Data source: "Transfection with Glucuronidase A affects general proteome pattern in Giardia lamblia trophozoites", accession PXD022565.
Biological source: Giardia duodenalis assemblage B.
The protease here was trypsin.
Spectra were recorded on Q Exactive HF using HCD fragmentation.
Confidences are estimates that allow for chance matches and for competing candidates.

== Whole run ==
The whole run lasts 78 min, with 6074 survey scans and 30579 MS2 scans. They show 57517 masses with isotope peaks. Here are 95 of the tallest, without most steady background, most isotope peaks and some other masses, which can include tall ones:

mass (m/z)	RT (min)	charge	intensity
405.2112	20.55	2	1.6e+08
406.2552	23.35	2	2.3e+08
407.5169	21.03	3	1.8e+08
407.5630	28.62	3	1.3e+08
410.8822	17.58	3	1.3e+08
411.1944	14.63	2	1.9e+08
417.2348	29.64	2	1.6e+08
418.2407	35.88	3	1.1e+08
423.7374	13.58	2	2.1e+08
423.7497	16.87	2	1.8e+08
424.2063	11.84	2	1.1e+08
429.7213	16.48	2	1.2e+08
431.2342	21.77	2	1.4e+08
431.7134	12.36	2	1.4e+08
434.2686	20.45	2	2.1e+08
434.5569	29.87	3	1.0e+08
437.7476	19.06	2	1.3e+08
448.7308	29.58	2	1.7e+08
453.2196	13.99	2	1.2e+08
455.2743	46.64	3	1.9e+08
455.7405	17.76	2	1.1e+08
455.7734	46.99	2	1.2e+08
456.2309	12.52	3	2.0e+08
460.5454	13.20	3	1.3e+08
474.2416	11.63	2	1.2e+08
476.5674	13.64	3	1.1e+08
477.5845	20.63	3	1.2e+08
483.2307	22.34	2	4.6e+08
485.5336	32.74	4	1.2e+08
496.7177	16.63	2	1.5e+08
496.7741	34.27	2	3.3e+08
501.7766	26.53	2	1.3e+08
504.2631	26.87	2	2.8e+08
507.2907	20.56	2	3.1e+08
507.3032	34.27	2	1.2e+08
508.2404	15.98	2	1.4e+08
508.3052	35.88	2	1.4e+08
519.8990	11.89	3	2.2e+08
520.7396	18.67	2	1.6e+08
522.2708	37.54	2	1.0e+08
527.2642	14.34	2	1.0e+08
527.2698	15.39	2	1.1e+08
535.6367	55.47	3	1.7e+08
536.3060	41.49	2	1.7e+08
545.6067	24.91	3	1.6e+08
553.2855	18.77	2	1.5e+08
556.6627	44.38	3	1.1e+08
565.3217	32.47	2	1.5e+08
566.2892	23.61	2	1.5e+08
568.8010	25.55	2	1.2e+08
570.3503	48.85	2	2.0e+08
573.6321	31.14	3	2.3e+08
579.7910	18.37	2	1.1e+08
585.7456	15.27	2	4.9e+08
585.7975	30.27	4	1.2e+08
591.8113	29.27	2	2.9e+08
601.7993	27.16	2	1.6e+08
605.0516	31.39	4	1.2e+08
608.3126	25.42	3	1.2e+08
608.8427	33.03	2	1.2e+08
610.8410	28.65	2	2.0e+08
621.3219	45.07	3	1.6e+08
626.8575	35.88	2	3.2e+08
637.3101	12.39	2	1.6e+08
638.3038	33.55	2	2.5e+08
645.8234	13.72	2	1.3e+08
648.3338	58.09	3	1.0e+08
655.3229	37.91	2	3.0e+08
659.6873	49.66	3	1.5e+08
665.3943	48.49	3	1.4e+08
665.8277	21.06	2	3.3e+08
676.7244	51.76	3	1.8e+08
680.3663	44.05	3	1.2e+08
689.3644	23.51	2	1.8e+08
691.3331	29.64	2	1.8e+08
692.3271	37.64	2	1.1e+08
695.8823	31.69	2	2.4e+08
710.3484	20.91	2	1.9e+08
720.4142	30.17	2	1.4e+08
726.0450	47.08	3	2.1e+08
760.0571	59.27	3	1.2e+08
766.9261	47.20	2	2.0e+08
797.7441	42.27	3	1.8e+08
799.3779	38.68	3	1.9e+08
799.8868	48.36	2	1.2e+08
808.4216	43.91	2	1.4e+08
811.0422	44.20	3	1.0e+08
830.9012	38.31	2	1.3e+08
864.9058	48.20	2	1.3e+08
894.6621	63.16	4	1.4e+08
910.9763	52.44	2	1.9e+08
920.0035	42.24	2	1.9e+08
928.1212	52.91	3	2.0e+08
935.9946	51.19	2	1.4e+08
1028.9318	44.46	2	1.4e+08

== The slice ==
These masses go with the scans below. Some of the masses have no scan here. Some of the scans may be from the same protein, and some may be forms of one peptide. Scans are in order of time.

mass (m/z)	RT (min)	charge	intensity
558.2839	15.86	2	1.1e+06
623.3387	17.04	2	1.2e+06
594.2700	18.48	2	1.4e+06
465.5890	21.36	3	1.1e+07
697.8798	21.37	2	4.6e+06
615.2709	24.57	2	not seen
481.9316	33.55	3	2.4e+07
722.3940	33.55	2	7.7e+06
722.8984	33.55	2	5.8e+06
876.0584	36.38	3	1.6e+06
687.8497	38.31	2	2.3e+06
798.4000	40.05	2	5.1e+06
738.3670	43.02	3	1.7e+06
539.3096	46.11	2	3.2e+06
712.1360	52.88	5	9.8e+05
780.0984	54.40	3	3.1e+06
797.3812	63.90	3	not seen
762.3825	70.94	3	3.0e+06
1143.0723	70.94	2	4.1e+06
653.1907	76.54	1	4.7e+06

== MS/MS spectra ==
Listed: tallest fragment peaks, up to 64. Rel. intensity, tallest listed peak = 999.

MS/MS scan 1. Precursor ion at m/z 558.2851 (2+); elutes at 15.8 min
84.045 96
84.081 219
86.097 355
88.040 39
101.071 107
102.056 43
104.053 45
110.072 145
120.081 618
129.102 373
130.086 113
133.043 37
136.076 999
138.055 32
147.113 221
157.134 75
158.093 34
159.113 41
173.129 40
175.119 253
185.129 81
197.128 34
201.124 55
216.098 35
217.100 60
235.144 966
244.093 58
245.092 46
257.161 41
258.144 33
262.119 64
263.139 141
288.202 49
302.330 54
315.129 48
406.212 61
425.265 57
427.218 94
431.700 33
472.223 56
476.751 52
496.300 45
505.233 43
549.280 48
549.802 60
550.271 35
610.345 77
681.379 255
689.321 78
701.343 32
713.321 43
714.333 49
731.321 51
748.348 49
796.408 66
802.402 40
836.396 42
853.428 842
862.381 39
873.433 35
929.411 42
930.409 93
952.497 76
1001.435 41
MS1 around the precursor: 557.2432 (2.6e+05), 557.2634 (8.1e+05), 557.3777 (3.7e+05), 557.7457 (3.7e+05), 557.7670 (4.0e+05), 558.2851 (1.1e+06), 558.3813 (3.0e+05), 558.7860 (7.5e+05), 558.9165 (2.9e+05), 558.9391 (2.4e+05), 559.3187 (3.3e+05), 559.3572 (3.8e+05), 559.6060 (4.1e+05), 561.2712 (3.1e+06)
Assigned peaks: 175.119 [y1 +R], 288.202 [y2 +I], 425.265 [y3 +H], 496.300 [y4 +A], 610.345 [y5 +N], 681.379 [y6 +A], 796.408 [y7 +D], 853.428 [y8 +G], 427.218 [y8 2+], 952.497 [y9 +V], 476.751 [y9 2+], 263.139 [b2 +YV], 158.093 [y1-NH3], 836.396 [y8-NH3], 235.144 [a2], 549.280 [precursor-H2O 2+], 244.093 [int GDA], 86.097 [immonium L/I], 88.040 [immonium D], 110.072 [immonium H], 136.076 [immonium Y]
Leading candidate: YVGDANAHIR (0.99)

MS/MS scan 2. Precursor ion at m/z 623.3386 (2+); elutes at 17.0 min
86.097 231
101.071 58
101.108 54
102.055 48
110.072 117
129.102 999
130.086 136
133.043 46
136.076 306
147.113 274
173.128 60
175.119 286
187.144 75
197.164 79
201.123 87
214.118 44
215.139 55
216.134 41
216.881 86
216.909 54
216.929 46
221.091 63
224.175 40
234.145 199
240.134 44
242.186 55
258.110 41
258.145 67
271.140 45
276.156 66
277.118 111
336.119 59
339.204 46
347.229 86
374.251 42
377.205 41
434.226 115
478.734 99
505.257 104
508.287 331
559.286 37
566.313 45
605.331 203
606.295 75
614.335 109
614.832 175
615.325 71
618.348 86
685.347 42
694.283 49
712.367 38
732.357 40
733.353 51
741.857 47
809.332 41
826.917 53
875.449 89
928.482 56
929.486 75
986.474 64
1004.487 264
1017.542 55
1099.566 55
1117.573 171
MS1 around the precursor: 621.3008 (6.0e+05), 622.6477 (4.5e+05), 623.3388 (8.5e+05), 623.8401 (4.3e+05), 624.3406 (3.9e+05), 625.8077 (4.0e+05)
Assigned peaks: 147.113 [y1 +K], 276.156 [y2 +E], 377.205 [y3 +T], 434.226 [y4 +G], 505.257 [y5 +A], 618.348 [y6 +L], 875.449 [y8 +EQ], 1004.487 [y9 +E], 1117.573 [y10 +L], 559.286 [y10 2+], 242.186 [b2 +KL], 1099.566 [b10], 129.102 [y1-H2O], 130.086 [y1-NH3], 258.145 [y2-H2O], 986.474 [y9-H2O], 224.175 [b2-H2O], 101.108 [a1], 614.335 [precursor-H2O 2+], 614.832 [precursor-NH3 2+], 86.097 [immonium L/I], 101.071 [immonium Q], 102.055 [immonium E]
Leading candidate: KLEEQLAGTEK (0.99)

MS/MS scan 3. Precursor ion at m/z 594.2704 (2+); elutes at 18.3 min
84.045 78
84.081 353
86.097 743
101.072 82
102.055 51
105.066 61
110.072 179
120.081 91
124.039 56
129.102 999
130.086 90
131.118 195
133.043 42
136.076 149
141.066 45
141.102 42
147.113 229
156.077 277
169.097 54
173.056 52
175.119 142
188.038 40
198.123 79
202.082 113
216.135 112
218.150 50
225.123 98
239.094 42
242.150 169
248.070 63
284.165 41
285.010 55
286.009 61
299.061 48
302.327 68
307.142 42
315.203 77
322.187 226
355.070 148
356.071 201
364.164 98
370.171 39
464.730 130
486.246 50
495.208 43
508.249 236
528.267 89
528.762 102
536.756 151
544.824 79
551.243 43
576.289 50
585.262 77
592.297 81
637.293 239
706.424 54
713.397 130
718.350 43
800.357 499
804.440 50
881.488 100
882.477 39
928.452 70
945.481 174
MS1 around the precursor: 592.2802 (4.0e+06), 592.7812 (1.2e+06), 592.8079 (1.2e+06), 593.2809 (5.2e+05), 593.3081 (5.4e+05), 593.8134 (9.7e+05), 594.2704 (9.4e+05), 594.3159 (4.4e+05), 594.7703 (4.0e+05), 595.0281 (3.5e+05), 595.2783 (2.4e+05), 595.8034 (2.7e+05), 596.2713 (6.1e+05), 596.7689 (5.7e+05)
Assigned peaks: 175.119 [y1 +R], 322.187 [y2 +F], 508.249 [y4 +GE], 637.293 [y5 +E], 800.357 [y6 +Y], 928.452 [y7 +K], 464.730 [y7 2+], 536.756 [y9 2+ +GS], 173.056 [b2 +DG], 551.243 [b5 +SKY], 370.171 [b4-H2O], 585.262 [precursor-H2O 2+], 84.045 [immonium E-H2O], 84.081 [immonium K-NH3], 102.055 [immonium E], 120.081 [immonium F], 136.076 [immonium Y]
Leading candidate: DGSKYEGEFR (0.99)
From: Phosphatidylinositol-4-phosphate 5-kinase/ putative/ MORN domain protein (QR46_3401, A0A132NR86)

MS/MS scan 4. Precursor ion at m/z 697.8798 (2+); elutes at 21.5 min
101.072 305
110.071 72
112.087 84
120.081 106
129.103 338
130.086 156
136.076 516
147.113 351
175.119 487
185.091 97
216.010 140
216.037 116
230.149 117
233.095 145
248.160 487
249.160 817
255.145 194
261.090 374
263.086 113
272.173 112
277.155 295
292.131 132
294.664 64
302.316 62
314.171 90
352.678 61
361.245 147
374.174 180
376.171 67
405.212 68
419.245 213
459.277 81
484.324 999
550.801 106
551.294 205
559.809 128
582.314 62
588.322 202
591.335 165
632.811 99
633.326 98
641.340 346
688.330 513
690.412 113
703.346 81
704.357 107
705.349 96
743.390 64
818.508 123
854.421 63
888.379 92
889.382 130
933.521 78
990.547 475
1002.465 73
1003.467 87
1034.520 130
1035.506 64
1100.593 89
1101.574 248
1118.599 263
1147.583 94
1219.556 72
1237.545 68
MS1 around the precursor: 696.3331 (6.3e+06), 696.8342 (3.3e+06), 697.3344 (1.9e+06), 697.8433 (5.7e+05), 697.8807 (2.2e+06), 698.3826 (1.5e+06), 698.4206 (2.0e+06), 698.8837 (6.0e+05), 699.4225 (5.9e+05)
Assigned peaks: 147.113 [y1 +K], 248.160 [y2 +T], 361.245 [y3 +I], 591.335 [y5 +TE], 690.412 [y6 +V], 818.508 [y7 +K], 933.521 [y8 +D], 990.547 [y9 +G], 1118.599 [y10 +Q], 559.809 [y10 2+], 641.340 [y11 2+ +Y], 277.155 [b2 +IY], 405.212 [b3 +Q], 705.349 [b6 +GDK], 1034.520 [b9 +VTE], 1147.583 [b10 +I], 129.103 [y1-H2O], 130.086 [y1-NH3], 230.149 [y2-H2O], 1100.593 [y10-H2O], 1101.574 [y10-NH3], 550.801 [y10-H2O 2+], 551.294 [y10-NH3 2+], 688.330 [b6-NH3], 249.160 [a2], 292.131 [int YQ], 101.072 [immonium Q], 136.076 [immonium Y]
Leading candidate: IYQGDKVTEITK (0.99)
Another precursor seems to contribute: EMILSDDEGARR, charge 2, m/z 696.33; its peaks: 175.119 [y1], 261.090 [b2], 374.174 [b3], 459.277 [y4], 588.322 [y5], 703.346 [y6]

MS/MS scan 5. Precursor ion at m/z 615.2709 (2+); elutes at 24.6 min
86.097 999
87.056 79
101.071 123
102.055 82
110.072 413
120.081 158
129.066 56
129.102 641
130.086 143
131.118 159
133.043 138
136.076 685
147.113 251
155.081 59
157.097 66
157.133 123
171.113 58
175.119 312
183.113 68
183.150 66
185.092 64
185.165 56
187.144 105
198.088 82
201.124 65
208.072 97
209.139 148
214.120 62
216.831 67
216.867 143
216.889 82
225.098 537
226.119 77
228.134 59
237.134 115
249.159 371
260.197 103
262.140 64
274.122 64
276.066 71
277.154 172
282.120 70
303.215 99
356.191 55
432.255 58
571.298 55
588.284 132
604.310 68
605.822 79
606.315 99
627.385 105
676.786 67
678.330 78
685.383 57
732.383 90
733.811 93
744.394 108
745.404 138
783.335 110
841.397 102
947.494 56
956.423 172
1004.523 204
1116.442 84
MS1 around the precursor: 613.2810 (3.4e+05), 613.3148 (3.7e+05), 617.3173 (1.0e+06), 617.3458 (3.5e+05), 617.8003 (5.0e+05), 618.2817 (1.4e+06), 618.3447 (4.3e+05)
Assigned peaks: 147.113 [y1 +K], 262.140 [y2 +D], 678.330 [y6], 841.397 [y7 +Y], 956.423 [y8 +D], 1116.442 [y9 +C(+57.02)], 274.122 [b2 +IC(+57.02)], 129.102 [y1-H2O], 130.086 [y1-NH3], 86.097 [immonium L/I], 133.043 [immonium C(cam)], 136.076 [immonium Y]
Leading candidate: IC(+57.02)DYTSDLDK (0.99)
From: Eukaryotic initiation factor 4E (QR46_0201, A0A132P0A1)

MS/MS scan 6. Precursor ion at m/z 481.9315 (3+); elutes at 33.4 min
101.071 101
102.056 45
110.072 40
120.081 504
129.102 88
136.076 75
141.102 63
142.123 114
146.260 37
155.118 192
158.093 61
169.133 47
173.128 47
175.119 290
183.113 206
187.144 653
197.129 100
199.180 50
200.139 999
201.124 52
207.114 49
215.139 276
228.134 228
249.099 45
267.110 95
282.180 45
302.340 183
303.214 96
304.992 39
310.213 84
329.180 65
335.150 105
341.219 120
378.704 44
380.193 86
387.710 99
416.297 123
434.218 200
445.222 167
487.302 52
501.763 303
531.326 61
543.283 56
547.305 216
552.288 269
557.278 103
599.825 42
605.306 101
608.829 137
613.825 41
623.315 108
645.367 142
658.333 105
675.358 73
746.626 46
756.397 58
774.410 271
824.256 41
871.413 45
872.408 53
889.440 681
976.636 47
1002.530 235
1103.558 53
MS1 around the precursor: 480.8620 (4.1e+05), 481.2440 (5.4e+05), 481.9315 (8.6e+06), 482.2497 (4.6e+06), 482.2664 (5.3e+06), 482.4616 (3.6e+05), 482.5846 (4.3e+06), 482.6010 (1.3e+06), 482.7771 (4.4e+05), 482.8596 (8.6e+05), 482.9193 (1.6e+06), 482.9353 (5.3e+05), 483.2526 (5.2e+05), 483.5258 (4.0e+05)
Assigned peaks: 175.119 [y1 +R], 303.214 [y2 +K], 416.297 [y3 +I], 531.326 [y4 +D], 645.367 [y5 +N], 774.410 [y6 +E], 387.710 [y6 2+], 889.440 [y7 +D], 445.222 [y7 2+], 501.763 [y8 2+ +L], 1103.558 [y9 +T], 552.288 [y9 2+], 608.829 [y10 2+ +L], 228.134 [b2 +NL], 341.219 [b3 +L], 158.093 [y1-NH3], 756.397 [y6-H2O], 378.704 [y6-H2O 2+], 872.408 [y7-NH3], 543.283 [y9-H2O 2+], 599.825 [y10-H2O 2+], 200.139 [a2], 187.144 [int LT-CO], 197.129 [int LT-H2O], 215.139 [int LT], 102.056 [immonium E]
Leading candidate: NLLTLDENDIKR (0.99)
Another precursor seems to contribute: EHIVSGFQIVC(+57.02)R, charge 3, m/z 482.25; its peaks: 267.110 [b2], 335.150 [y2], 380.193 [b3], 434.218 [y3], 547.305 [y4], 623.315 [b6], 675.358 [y5]

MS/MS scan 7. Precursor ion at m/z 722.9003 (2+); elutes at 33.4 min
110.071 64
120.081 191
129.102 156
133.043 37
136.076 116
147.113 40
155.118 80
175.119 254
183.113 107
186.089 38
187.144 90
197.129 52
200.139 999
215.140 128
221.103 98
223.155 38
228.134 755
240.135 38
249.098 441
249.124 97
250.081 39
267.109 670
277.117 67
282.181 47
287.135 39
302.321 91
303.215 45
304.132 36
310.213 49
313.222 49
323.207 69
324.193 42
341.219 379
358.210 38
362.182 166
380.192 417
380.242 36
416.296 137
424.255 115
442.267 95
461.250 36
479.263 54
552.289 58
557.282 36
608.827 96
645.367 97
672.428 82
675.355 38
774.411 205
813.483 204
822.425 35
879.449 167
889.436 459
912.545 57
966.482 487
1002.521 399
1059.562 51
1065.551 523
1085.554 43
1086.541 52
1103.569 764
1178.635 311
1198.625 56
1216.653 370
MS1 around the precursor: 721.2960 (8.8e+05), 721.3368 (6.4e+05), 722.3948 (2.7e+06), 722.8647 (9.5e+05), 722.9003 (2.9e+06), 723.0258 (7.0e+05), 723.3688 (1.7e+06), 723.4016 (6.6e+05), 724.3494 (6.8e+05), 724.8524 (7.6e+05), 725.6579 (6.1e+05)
Assigned peaks: 175.119 [y1 +R], 303.215 [y2 +K], 416.296 [y3 +I], 645.367 [y5 +ND], 774.411 [y6 +E], 889.436 [y7 +D], 1002.521 [y8 +L], 1103.569 [y9 +T], 552.289 [y9 2+], 1216.653 [y10 +L], 608.827 [y10 2+], 228.134 [b2 +NL], 341.219 [b3 +L], 442.267 [b4 +T], 1085.554 [y9-H2O], 1086.541 [y9-NH3], 323.207 [b3-H2O], 324.193 [b3-NH3], 424.255 [b4-H2O], 200.139 [a2], 313.222 [a3], 187.144 [int LT-CO], 197.129 [int LT-H2O], 215.140 [int LT]
Leading candidate: NLLTLDENDIKR selected as M+1 (0.90)

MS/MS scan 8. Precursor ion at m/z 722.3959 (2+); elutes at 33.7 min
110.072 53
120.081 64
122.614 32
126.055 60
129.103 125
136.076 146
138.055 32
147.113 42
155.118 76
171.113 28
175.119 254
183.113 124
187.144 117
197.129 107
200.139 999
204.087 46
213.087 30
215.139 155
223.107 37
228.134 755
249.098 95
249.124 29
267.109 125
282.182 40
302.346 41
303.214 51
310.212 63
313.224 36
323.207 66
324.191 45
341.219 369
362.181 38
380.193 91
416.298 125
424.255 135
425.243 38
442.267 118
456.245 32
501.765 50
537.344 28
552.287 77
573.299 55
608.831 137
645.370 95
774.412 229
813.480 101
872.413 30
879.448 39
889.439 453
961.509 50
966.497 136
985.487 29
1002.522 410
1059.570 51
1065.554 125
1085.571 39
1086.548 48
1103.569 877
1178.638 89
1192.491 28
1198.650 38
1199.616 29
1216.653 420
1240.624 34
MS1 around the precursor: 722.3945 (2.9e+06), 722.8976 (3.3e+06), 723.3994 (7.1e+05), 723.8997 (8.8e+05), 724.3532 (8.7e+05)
Same neutral mass as scan 6, in a different charge state and at about the same time. The peaks in common include that scan's y3, y5, y6, y7, y8 2+, y9, y9 2+ and y10 2+.
Assigned peaks: 175.119 [y1 +R], 303.214 [y2 +K], 416.298 [y3 +I], 645.370 [y5 +ND], 774.412 [y6 +E], 889.439 [y7 +D], 1002.522 [y8 +L], 501.765 [y8 2+], 1103.569 [y9 +T], 552.287 [y9 2+], 1216.653 [y10 +L], 608.831 [y10 2+], 228.134 [b2 +NL], 341.219 [b3 +L], 442.267 [b4 +T], 872.413 [y7-NH3], 985.487 [y8-NH3], 1086.548 [y9-NH3], 1198.650 [y10-H2O], 323.207 [b3-H2O], 324.191 [b3-NH3], 424.255 [b4-H2O], 425.243 [b4-NH3], 537.344 [b5-H2O], 200.139 [a2], 313.224 [a3], 187.144 [int LT-CO], 197.129 [int LT-H2O], 215.139 [int LT]
Leading candidate: NLLTLDENDIKR (0.99)
Another precursor seems to contribute: EHIVSGFQIVC(+57.02)R, charge 2, m/z 722.87; its peaks: 267.109 [b2], 380.193 [b3], 879.448 [y7], 1065.554 [y9], 1178.638 [y10]

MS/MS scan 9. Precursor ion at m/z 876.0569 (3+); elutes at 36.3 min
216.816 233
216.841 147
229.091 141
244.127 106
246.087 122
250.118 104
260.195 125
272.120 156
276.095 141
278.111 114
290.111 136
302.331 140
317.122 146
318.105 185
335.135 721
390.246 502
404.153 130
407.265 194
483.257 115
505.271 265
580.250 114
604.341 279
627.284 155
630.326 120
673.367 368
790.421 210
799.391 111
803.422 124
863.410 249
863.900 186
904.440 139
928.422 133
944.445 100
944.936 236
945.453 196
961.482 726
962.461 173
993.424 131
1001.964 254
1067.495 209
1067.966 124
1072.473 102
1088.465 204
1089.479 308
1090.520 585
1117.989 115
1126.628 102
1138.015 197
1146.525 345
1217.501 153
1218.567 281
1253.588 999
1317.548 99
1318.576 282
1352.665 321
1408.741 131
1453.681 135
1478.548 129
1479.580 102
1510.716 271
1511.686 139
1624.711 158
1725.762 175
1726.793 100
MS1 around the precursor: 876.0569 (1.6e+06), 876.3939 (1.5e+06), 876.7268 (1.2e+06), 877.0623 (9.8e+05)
Assigned peaks: 390.246 [y3 +SKR], 505.271 [y4 +D], 604.341 [y5 +V], 790.421 [y6 +W], 961.482 [y8 +GN], 1090.520 [y9 +E], 1253.588 [y10 +Y], 1352.665 [y11 +V], 1453.681 [y12 +T], 1510.716 [y13 +G], 863.410 [y15 2+ +TN], 944.936 [y16 2+ +Y], 1001.964 [y17 2+ +N], 1067.495 [y18 2+ +M], 1117.989 [y19 2+ +T], 1146.525 [y20 2+ +G], 335.135 [b3 +NGY], 944.445 [y8-NH3], 1138.015 [y20-NH3 2+], 317.122 [b3-H2O], 318.105 [b3-NH3], 1217.501 [b22-H2O 2+], 250.118 [int NY-CO], 278.111 [int NY]
Leading candidate: NGYGTMNYTNGTVYEGNWVDSKR (0.99)
From: Phosphatidylinositol-4-phosphate 5-kinase/ putative/ MORN domain protein (QR46_3401, A0A132NR86)

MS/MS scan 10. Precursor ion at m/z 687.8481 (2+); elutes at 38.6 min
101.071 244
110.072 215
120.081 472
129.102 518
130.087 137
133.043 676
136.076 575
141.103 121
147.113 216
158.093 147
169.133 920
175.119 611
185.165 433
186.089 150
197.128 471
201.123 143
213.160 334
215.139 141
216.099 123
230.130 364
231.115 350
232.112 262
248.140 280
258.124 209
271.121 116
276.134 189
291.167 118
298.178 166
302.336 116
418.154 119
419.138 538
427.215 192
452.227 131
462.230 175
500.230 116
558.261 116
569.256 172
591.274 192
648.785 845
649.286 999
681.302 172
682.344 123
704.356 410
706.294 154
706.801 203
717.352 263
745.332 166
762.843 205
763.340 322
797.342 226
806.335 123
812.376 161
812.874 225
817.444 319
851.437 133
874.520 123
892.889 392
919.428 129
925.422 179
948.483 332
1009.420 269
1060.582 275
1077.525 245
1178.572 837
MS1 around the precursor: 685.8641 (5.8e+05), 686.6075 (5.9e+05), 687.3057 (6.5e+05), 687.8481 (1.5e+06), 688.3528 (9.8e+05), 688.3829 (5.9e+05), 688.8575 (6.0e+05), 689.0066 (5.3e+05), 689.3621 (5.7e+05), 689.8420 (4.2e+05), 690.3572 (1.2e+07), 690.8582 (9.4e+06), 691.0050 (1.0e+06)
Assigned peaks: 175.119 [y1 +R], 462.230 [y4 +SAE], 591.274 [y5 +E], 704.356 [y6 +L], 817.444 [y7 +I], 948.483 [y8 +M], 1077.525 [y9 +E], 1178.572 [y10 +T], 197.128 [b2 +PV], 298.178 [b3 +T], 427.215 [b4 +E], 558.261 [b5 +M], 158.093 [y1-NH3], 169.133 [a2]
Leading candidate: PVTEMILESAER (0.99)

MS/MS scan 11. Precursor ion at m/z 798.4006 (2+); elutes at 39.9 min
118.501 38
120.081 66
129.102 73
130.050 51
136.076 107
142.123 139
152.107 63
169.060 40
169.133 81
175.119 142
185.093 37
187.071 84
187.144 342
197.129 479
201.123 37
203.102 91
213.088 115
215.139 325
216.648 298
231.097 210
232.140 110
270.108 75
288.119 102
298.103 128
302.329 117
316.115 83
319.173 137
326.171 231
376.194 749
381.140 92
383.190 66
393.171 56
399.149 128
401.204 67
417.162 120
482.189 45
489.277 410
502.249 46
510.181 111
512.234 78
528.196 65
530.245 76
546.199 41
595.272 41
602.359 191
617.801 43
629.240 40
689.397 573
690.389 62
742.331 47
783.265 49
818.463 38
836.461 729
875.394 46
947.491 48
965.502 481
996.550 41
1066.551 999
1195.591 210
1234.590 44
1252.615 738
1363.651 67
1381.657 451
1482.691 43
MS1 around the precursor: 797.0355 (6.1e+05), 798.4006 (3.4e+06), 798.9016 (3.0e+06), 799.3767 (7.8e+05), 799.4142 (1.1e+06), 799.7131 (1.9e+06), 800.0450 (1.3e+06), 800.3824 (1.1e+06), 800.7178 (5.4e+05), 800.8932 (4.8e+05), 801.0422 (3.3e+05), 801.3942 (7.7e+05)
Assigned peaks: 175.119 [y1 +R], 232.140 [y2 +G], 319.173 [y3 +S], 376.194 [y4 +G], 489.277 [y5 +L], 602.359 [y6 +L], 689.397 [y7 +S], 836.461 [y8 +F], 965.502 [y9 +E], 1066.551 [y10 +T], 1195.591 [y11 +E], 1252.615 [y12 +G], 1381.657 [y13 +E], 215.139 [b2 +LT], 401.204 [b4 +EG], 530.245 [b5 +E], 947.491 [y9-H2O], 617.801 [y12-H2O 2+], 1363.651 [y13-H2O], 197.129 [b2-H2O], 326.171 [b3-H2O], 383.190 [b4-H2O], 512.234 [b5-H2O], 742.331 [b7-H2O], 187.144 [a2], 502.249 [a5], 169.060 [int EG-H2O], 187.071 [int EG], 201.123 [int SL], 203.102 [int TE-CO], 213.088 [int TE-H2O], 231.097 [int TE], 270.108 [int TEG-H2O], 288.119 [int TEG], 298.103 [int EGE-H2O], 316.115 [int EGE], 417.162 [int TEGE], 120.081 [immonium F]
Leading candidate: LTEGETEFSLLGSGR (0.99)

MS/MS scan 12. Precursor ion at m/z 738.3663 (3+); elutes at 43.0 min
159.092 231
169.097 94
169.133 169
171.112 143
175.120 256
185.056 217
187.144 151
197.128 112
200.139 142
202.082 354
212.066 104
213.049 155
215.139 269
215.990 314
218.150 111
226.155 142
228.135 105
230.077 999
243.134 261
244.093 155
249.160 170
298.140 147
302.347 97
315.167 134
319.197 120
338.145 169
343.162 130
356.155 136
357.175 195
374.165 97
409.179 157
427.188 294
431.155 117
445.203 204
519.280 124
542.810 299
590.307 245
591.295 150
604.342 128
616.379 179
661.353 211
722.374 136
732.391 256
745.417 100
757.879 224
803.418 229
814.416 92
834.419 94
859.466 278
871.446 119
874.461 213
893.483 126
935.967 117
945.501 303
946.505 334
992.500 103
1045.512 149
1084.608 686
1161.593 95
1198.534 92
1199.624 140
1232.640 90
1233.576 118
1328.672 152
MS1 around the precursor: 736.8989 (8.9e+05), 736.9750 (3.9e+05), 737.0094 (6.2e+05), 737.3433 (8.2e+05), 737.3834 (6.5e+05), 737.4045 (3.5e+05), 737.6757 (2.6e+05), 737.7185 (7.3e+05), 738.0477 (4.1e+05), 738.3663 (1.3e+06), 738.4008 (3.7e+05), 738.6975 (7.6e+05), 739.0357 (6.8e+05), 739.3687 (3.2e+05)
Assigned peaks: 175.120 [y1 +R], 616.379 [y6], 745.417 [y7 +E], 859.466 [y8 +N], 1084.608 [y10 +PK], 542.810 [y10 2+], 1199.624 [y11 +D], 1328.672 [y12 +E], 757.879 [y13 2+ +W], 814.416 [y14 2+ +L], 871.446 [y15 2+ +N], 935.967 [y16 2+ +E], 992.500 [y17 2+ +I], 230.077 [b2 +DN], 343.162 [b3 +I], 212.066 [b2-H2O], 213.049 [b2-NH3], 202.082 [a2], 315.167 [a3], 244.093 [int EGG], 357.175 [int NIE], 431.155 [int WED], 159.092 [immonium W]
Leading candidate: DNIENLWEDPKNEGGTILR (0.75); or DNIENIWEDPKNEGGTILR (0.25)
Leucine and isoleucine cannot be told apart here.
From: Eukaryotic initiation factor 4E (QR46_0201, A0A132P0A1)

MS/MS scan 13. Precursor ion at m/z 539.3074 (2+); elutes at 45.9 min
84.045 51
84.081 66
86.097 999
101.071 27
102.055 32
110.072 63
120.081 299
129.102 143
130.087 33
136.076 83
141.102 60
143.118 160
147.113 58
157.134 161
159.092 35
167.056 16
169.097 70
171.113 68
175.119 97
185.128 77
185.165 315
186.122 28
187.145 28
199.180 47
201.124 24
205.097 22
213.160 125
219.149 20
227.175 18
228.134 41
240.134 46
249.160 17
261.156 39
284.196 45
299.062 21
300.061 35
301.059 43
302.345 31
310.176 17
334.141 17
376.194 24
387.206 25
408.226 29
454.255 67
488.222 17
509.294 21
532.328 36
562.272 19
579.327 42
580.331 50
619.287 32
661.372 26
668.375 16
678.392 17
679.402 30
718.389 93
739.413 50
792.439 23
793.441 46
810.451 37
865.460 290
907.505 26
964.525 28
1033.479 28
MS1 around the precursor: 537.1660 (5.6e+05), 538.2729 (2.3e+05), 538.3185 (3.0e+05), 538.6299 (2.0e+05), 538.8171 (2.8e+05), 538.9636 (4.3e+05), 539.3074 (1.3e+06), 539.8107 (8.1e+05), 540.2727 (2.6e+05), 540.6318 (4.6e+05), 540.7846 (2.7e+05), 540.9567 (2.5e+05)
Assigned peaks: 147.113 [y1 +K], 261.156 [y2 +N], 408.226 [y3 +F], 668.375 [y5 +FL], 739.413 [y6 +A], 810.451 [y7 +A], 907.505 [y8 +P], 454.255 [y8 2+], 171.113 [b2 +GI], 129.102 [y1-H2O], 130.087 [y1-NH3], 143.118 [a2], 141.102 [int PA-CO], 169.097 [int PA], 240.134 [int PAA], 387.206 [int PAAF], 84.081 [immonium K-NH3], 86.097 [immonium L/I], 120.081 [immonium F]
Leading candidate: GIPAAFLFNK (0.90)
From: Protein disulfide reductase/ TlpA-like family protein/ FixW (QR46_1281, A0A132NXA2)
Another precursor seems to contribute: IVFGEMILR, charge 2, m/z 539.31; its peaks: 175.119 [y1], 213.160 [b2], 532.328 [y4], 661.372 [y5], 718.389 [y6], 865.460 [y7], 964.525 [y8]

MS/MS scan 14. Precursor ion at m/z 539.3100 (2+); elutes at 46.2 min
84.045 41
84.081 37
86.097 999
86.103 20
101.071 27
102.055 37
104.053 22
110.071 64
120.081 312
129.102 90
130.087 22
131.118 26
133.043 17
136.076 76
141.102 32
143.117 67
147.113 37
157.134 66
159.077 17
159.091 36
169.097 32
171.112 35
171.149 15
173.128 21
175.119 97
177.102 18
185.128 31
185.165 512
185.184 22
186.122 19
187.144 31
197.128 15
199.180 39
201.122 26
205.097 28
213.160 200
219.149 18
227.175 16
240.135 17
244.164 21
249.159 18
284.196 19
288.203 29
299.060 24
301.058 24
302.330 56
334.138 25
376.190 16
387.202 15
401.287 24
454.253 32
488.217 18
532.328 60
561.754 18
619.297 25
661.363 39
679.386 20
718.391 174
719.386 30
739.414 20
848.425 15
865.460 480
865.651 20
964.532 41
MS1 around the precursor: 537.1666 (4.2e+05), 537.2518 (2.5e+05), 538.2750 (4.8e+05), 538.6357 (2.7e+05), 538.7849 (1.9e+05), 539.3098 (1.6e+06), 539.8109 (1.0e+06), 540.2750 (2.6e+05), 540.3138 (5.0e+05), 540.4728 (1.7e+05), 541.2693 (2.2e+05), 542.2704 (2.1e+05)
Assigned peaks: 175.119 [y1 +R], 288.203 [y2 +L], 401.287 [y3 +I], 532.328 [y4 +M], 718.391 [y6 +GE], 865.460 [y7 +F], 964.532 [y8 +V], 213.160 [b2 +IV], 848.425 [y7-NH3], 185.165 [a2], 177.102 [int FG-CO], 199.180 [int IL-CO], 205.097 [int FG], 227.175 [int IL], 334.138 [int FGE], 84.045 [immonium E-H2O], 86.097 [immonium L/I], 102.055 [immonium E], 104.053 [immonium M], 120.081 [immonium F]
Leading candidate: IVFGEMILR (0.99)
From: Phosphatidylinositol-4-phosphate 5-kinase/ putative/ MORN domain protein (QR46_3401, A0A132NR86)

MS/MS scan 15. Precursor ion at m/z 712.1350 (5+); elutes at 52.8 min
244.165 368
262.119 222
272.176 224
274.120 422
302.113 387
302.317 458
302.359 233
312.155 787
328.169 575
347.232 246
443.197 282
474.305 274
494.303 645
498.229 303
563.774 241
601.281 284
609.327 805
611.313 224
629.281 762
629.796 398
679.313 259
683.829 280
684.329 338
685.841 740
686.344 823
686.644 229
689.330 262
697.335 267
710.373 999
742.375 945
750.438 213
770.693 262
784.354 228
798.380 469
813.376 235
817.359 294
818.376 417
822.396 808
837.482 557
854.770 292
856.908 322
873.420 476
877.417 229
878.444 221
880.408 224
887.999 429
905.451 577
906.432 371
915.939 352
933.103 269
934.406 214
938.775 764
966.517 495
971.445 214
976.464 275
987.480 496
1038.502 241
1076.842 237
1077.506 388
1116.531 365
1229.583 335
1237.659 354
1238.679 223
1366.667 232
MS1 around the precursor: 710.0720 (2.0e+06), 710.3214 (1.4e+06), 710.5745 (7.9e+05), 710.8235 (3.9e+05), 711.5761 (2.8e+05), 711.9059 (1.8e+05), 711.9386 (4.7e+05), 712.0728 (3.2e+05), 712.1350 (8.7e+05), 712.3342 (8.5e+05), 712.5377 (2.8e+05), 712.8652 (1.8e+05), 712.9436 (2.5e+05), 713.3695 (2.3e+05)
Assigned peaks: -
Leading candidate: unassigned

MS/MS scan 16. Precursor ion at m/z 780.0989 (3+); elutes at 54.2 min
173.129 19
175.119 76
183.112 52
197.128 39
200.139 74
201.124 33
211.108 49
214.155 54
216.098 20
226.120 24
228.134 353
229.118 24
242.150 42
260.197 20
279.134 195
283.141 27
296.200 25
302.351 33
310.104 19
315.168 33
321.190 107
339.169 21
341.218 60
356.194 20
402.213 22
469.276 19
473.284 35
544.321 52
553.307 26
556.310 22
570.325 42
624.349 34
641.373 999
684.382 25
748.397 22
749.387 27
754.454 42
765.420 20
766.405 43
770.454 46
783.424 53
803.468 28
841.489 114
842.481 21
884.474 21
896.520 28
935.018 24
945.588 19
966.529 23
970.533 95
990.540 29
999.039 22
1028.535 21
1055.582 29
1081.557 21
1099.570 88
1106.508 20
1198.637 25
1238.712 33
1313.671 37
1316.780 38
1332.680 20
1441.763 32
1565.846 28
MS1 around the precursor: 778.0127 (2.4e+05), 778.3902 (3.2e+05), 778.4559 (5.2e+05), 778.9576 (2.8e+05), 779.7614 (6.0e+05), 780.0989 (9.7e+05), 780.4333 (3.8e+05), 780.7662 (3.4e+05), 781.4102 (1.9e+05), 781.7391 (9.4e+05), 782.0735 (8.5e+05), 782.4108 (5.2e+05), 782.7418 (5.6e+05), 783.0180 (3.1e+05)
Assigned peaks: 175.119 [y1 +R], 473.284 [y4 +NLA], 544.321 [y5 +A], 641.373 [y6 +P], 321.190 [y6 2+], 754.454 [y7 +I], 841.489 [y8 +S], 970.533 [y9 +E], 1099.570 [y10 +E], 1198.637 [y11 +V], 1313.671 [y12 +D], 1441.763 [y13 +K], 884.474 [y16 2+ +NVI], 935.018 [y17 2+ +T], 999.039 [y18 2+ +Q], 1055.582 [y19 2+ +I], 228.134 [b2 +LN], 341.218 [b3 +I], 469.276 [b4 +Q], 570.325 [b5 +T], 896.520 [b8 +NVI], 1238.712 [b11 +KDV], 684.382 [b12 2+ +E], 624.349 [y6-NH3], 1081.557 [y10-H2O], 211.108 [b2-NH3], 765.420 [b7-H2O], 766.405 [b7-NH3], 200.139 [a2], 173.129 [int SI-CO], 183.112 [int SI-H2O], 201.124 [int SI], 214.155 [int IQ-CO], 216.098 [int TN], 229.118 [int VE], 242.150 [int IQ], 283.141 [int PAN], 315.168 [int TNV], 356.194 [int NIQ]
Leading candidate: LNIQTNVIKDVEESIPANLAR selected as M+1 (0.99)

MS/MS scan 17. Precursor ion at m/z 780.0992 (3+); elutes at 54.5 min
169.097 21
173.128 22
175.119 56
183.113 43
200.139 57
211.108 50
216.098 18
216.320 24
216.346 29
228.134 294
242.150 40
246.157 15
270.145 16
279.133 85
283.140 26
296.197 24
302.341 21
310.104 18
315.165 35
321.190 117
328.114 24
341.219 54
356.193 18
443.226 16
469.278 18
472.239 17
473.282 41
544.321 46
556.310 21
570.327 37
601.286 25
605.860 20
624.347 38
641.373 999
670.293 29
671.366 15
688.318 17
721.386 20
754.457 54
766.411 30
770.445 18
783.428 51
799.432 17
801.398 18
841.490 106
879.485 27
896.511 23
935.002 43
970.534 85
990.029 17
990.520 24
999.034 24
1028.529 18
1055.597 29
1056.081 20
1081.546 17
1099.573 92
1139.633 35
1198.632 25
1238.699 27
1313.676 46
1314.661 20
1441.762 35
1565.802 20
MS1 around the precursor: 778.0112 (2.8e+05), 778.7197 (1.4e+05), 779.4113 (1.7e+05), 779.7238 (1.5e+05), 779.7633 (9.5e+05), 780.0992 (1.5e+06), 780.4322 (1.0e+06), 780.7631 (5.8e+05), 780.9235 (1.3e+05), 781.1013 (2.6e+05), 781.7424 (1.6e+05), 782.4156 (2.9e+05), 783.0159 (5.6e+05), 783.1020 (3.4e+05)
Assigned peaks: 175.119 [y1 +R], 246.157 [y2 +A], 473.282 [y4 +NL], 544.321 [y5 +A], 641.373 [y6 +P], 321.190 [y6 2+], 754.457 [y7 +I], 841.490 [y8 +S], 970.534 [y9 +E], 1099.573 [y10 +E], 1198.632 [y11 +V], 1313.676 [y12 +D], 1441.762 [y13 +K], 721.386 [y13 2+], 935.002 [y17 2+], 999.034 [y18 2+ +Q], 228.134 [b2 +LN], 341.219 [b3 +I], 469.278 [b4 +Q], 570.327 [b5 +T], 783.428 [b7 +NV], 896.511 [b8 +I], 1139.633 [b10 +KD], 1238.699 [b11 +V], 990.029 [b18 2+], 624.347 [y6-NH3], 990.520 [y18-NH3 2+], 211.108 [b2-NH3], 766.411 [b7-NH3], 879.485 [b8-NH3], 1565.802 [b14-H2O], 200.139 [a2], 169.097 [int PA], 216.098 [int TN], 242.150 [int IQ], 283.140 [int PAN], 315.165 [int TNV], 356.193 [int NIQ], 443.226 [int QTNV], 472.239 [int KDVE]
Leading candidate: LNIQTNVIKDVEESIPANLAR selected as M+1 (0.99)

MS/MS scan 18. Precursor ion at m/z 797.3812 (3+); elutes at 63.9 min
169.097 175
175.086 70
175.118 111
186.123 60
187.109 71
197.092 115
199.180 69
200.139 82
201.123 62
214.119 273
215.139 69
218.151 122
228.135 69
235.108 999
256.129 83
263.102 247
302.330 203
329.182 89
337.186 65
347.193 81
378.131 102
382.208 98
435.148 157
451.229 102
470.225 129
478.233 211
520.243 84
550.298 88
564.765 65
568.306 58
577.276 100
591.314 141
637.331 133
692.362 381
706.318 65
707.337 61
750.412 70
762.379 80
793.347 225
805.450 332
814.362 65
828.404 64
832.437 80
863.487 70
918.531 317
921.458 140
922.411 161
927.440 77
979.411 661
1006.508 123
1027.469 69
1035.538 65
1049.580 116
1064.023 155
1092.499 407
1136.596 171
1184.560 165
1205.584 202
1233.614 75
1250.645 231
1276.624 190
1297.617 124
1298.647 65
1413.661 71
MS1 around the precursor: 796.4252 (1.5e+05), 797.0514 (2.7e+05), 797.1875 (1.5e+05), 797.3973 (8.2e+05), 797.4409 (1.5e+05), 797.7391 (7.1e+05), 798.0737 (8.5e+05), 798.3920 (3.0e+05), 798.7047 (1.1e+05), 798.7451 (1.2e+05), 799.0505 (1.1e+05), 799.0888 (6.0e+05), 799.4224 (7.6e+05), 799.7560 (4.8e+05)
Assigned peaks: 175.118 [y1 +R], 577.276 [y4 +EC(+57.02)L], 706.318 [y5 +E], 793.347 [y6 +S], 979.411 [y8 +GE], 1092.499 [y9 +I], 1205.584 [y10 +I], 1276.624 [y11 +A], 1413.661 [y12 +H], 707.337 [y12 2+], 828.404 [y14 2+ +LE], 921.458 [y16 2+ +SV], 1006.508 [y18 2+ +GL], 1064.023 [y19 2+ +D], 263.102 [b2 +DF], 378.131 [b3 +D], 435.148 [b4 +G], 1184.560 [b11], 235.108 [a2], 169.097 [int SV-H2O], 187.109 [int SV], 201.123 [int LS], 451.229 [int LEHA]
Leading candidate: DFDGLSVLEHAIIGESEEC(+57.02)LR selected as M+1 (0.99)

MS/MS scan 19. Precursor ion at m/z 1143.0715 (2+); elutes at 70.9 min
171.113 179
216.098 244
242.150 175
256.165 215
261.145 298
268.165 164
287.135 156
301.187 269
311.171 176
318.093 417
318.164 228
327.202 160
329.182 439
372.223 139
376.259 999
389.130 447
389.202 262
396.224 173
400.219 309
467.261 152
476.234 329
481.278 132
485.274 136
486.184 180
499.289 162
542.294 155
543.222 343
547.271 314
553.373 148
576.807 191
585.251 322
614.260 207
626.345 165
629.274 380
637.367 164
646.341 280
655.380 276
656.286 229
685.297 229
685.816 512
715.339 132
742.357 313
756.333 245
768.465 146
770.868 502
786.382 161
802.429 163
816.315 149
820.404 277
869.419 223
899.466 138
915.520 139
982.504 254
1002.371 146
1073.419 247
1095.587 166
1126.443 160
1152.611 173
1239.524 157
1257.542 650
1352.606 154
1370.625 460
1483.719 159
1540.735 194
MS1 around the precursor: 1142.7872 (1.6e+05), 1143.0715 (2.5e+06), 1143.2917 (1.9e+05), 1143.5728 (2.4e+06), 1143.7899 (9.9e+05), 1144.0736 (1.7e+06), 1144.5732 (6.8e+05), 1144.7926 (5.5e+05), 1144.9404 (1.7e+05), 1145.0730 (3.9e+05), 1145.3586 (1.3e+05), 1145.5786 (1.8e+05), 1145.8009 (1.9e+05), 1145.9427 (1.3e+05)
Assigned peaks: 261.145 [y2 +LE], 318.164 [y3 +G], 389.202 [y4 +A], 476.234 [y5 +S], 547.271 [y6 +A], 646.341 [y7 +V], 802.429 [y9 +GV], 915.520 [y10 +I], 318.093 [b3 +SDD], 389.130 [b4 +A], 486.184 [b5 +P], 585.251 [b6 +V], 656.286 [b7 +A], 816.315 [b8 +C(+57.02)], 1002.371 [b10 +DA], 1073.419 [b11 +A], 1257.542 [b13 +AL], 1370.625 [b14 +L], 1483.719 [b15 +I], 1540.735 [b16 +G], 1126.443 [b12-H2O], 1239.524 [b13-H2O], 1352.606 [b14-H2O], 216.098 [int SAG], 242.150 [int AGL], 256.165 [int AAL], 268.165 [int APV], 287.135 [int ASAG], 327.202 [int AAAL], 329.182 [int VASA], 543.222 [int PVAC(+57.02)D], 614.260 [int PVAC(+57.02)DA]
Leading candidate: SDDAPVAC(+57.02)DAAALLIGVVASAGLE (0.99)

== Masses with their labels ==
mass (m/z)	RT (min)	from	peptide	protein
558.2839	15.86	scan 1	YVGDANAHIR	-
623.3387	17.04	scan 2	KLEEQLAGTEK	-
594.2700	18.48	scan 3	DGSKYEGEFR	Phosphatidylinositol-4-phosphate 5-kinase/ putative/ MORN domain protein (A0A132NR86)
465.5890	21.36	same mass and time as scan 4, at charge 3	IYQGDKVTEITK	-
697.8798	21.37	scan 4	IYQGDKVTEITK	-
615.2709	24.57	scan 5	IC(+57.02)DYTSDLDK	Eukaryotic initiation factor 4E (A0A132P0A1)
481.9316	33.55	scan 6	NLLTLDENDIKR	-
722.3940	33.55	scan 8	NLLTLDENDIKR	-
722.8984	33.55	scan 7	NLLTLDENDIKR selected as M+1	-
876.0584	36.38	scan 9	NGYGTMNYTNGTVYEGNWVDSKR	Phosphatidylinositol-4-phosphate 5-kinase/ putative/ MORN domain protein (A0A132NR86)
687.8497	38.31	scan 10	PVTEMILESAER	-
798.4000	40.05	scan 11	LTEGETEFSLLGSGR	-
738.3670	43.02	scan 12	DNIENLWEDPKNEGGTILR (I or L uncertain)	Eukaryotic initiation factor 4E (A0A132P0A1)
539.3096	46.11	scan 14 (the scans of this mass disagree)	IVFGEMILR	Phosphatidylinositol-4-phosphate 5-kinase/ putative/ MORN domain protein (A0A132NR86)
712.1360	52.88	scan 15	unassigned	-
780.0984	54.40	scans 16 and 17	LNIQTNVIKDVEESIPANLAR selected as M+1	-
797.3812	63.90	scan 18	DFDGLSVLEHAIIGESEEC(+57.02)LR selected as M+1	-
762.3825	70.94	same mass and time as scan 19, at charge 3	SDDAPVAC(+57.02)DAAALLIGVVASAGLE	-
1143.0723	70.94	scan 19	SDDAPVAC(+57.02)DAAALLIGVVASAGLE	-
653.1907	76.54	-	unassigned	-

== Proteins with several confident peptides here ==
- Scans 3, 9 and 14: 3 peptides of Phosphatidylinositol-4-phosphate 5-kinase/ putative/ MORN domain protein (QR46_3401, A0A132NR86). These scans cover residues 74-96 and 143-161 of its 282 residues.
- Scans 5 and 12: 2 peptides of Eukaryotic initiation factor 4E (QR46_0201, A0A132P0A1). These scans cover residues 39-48 and 72-90 of its 267 residues.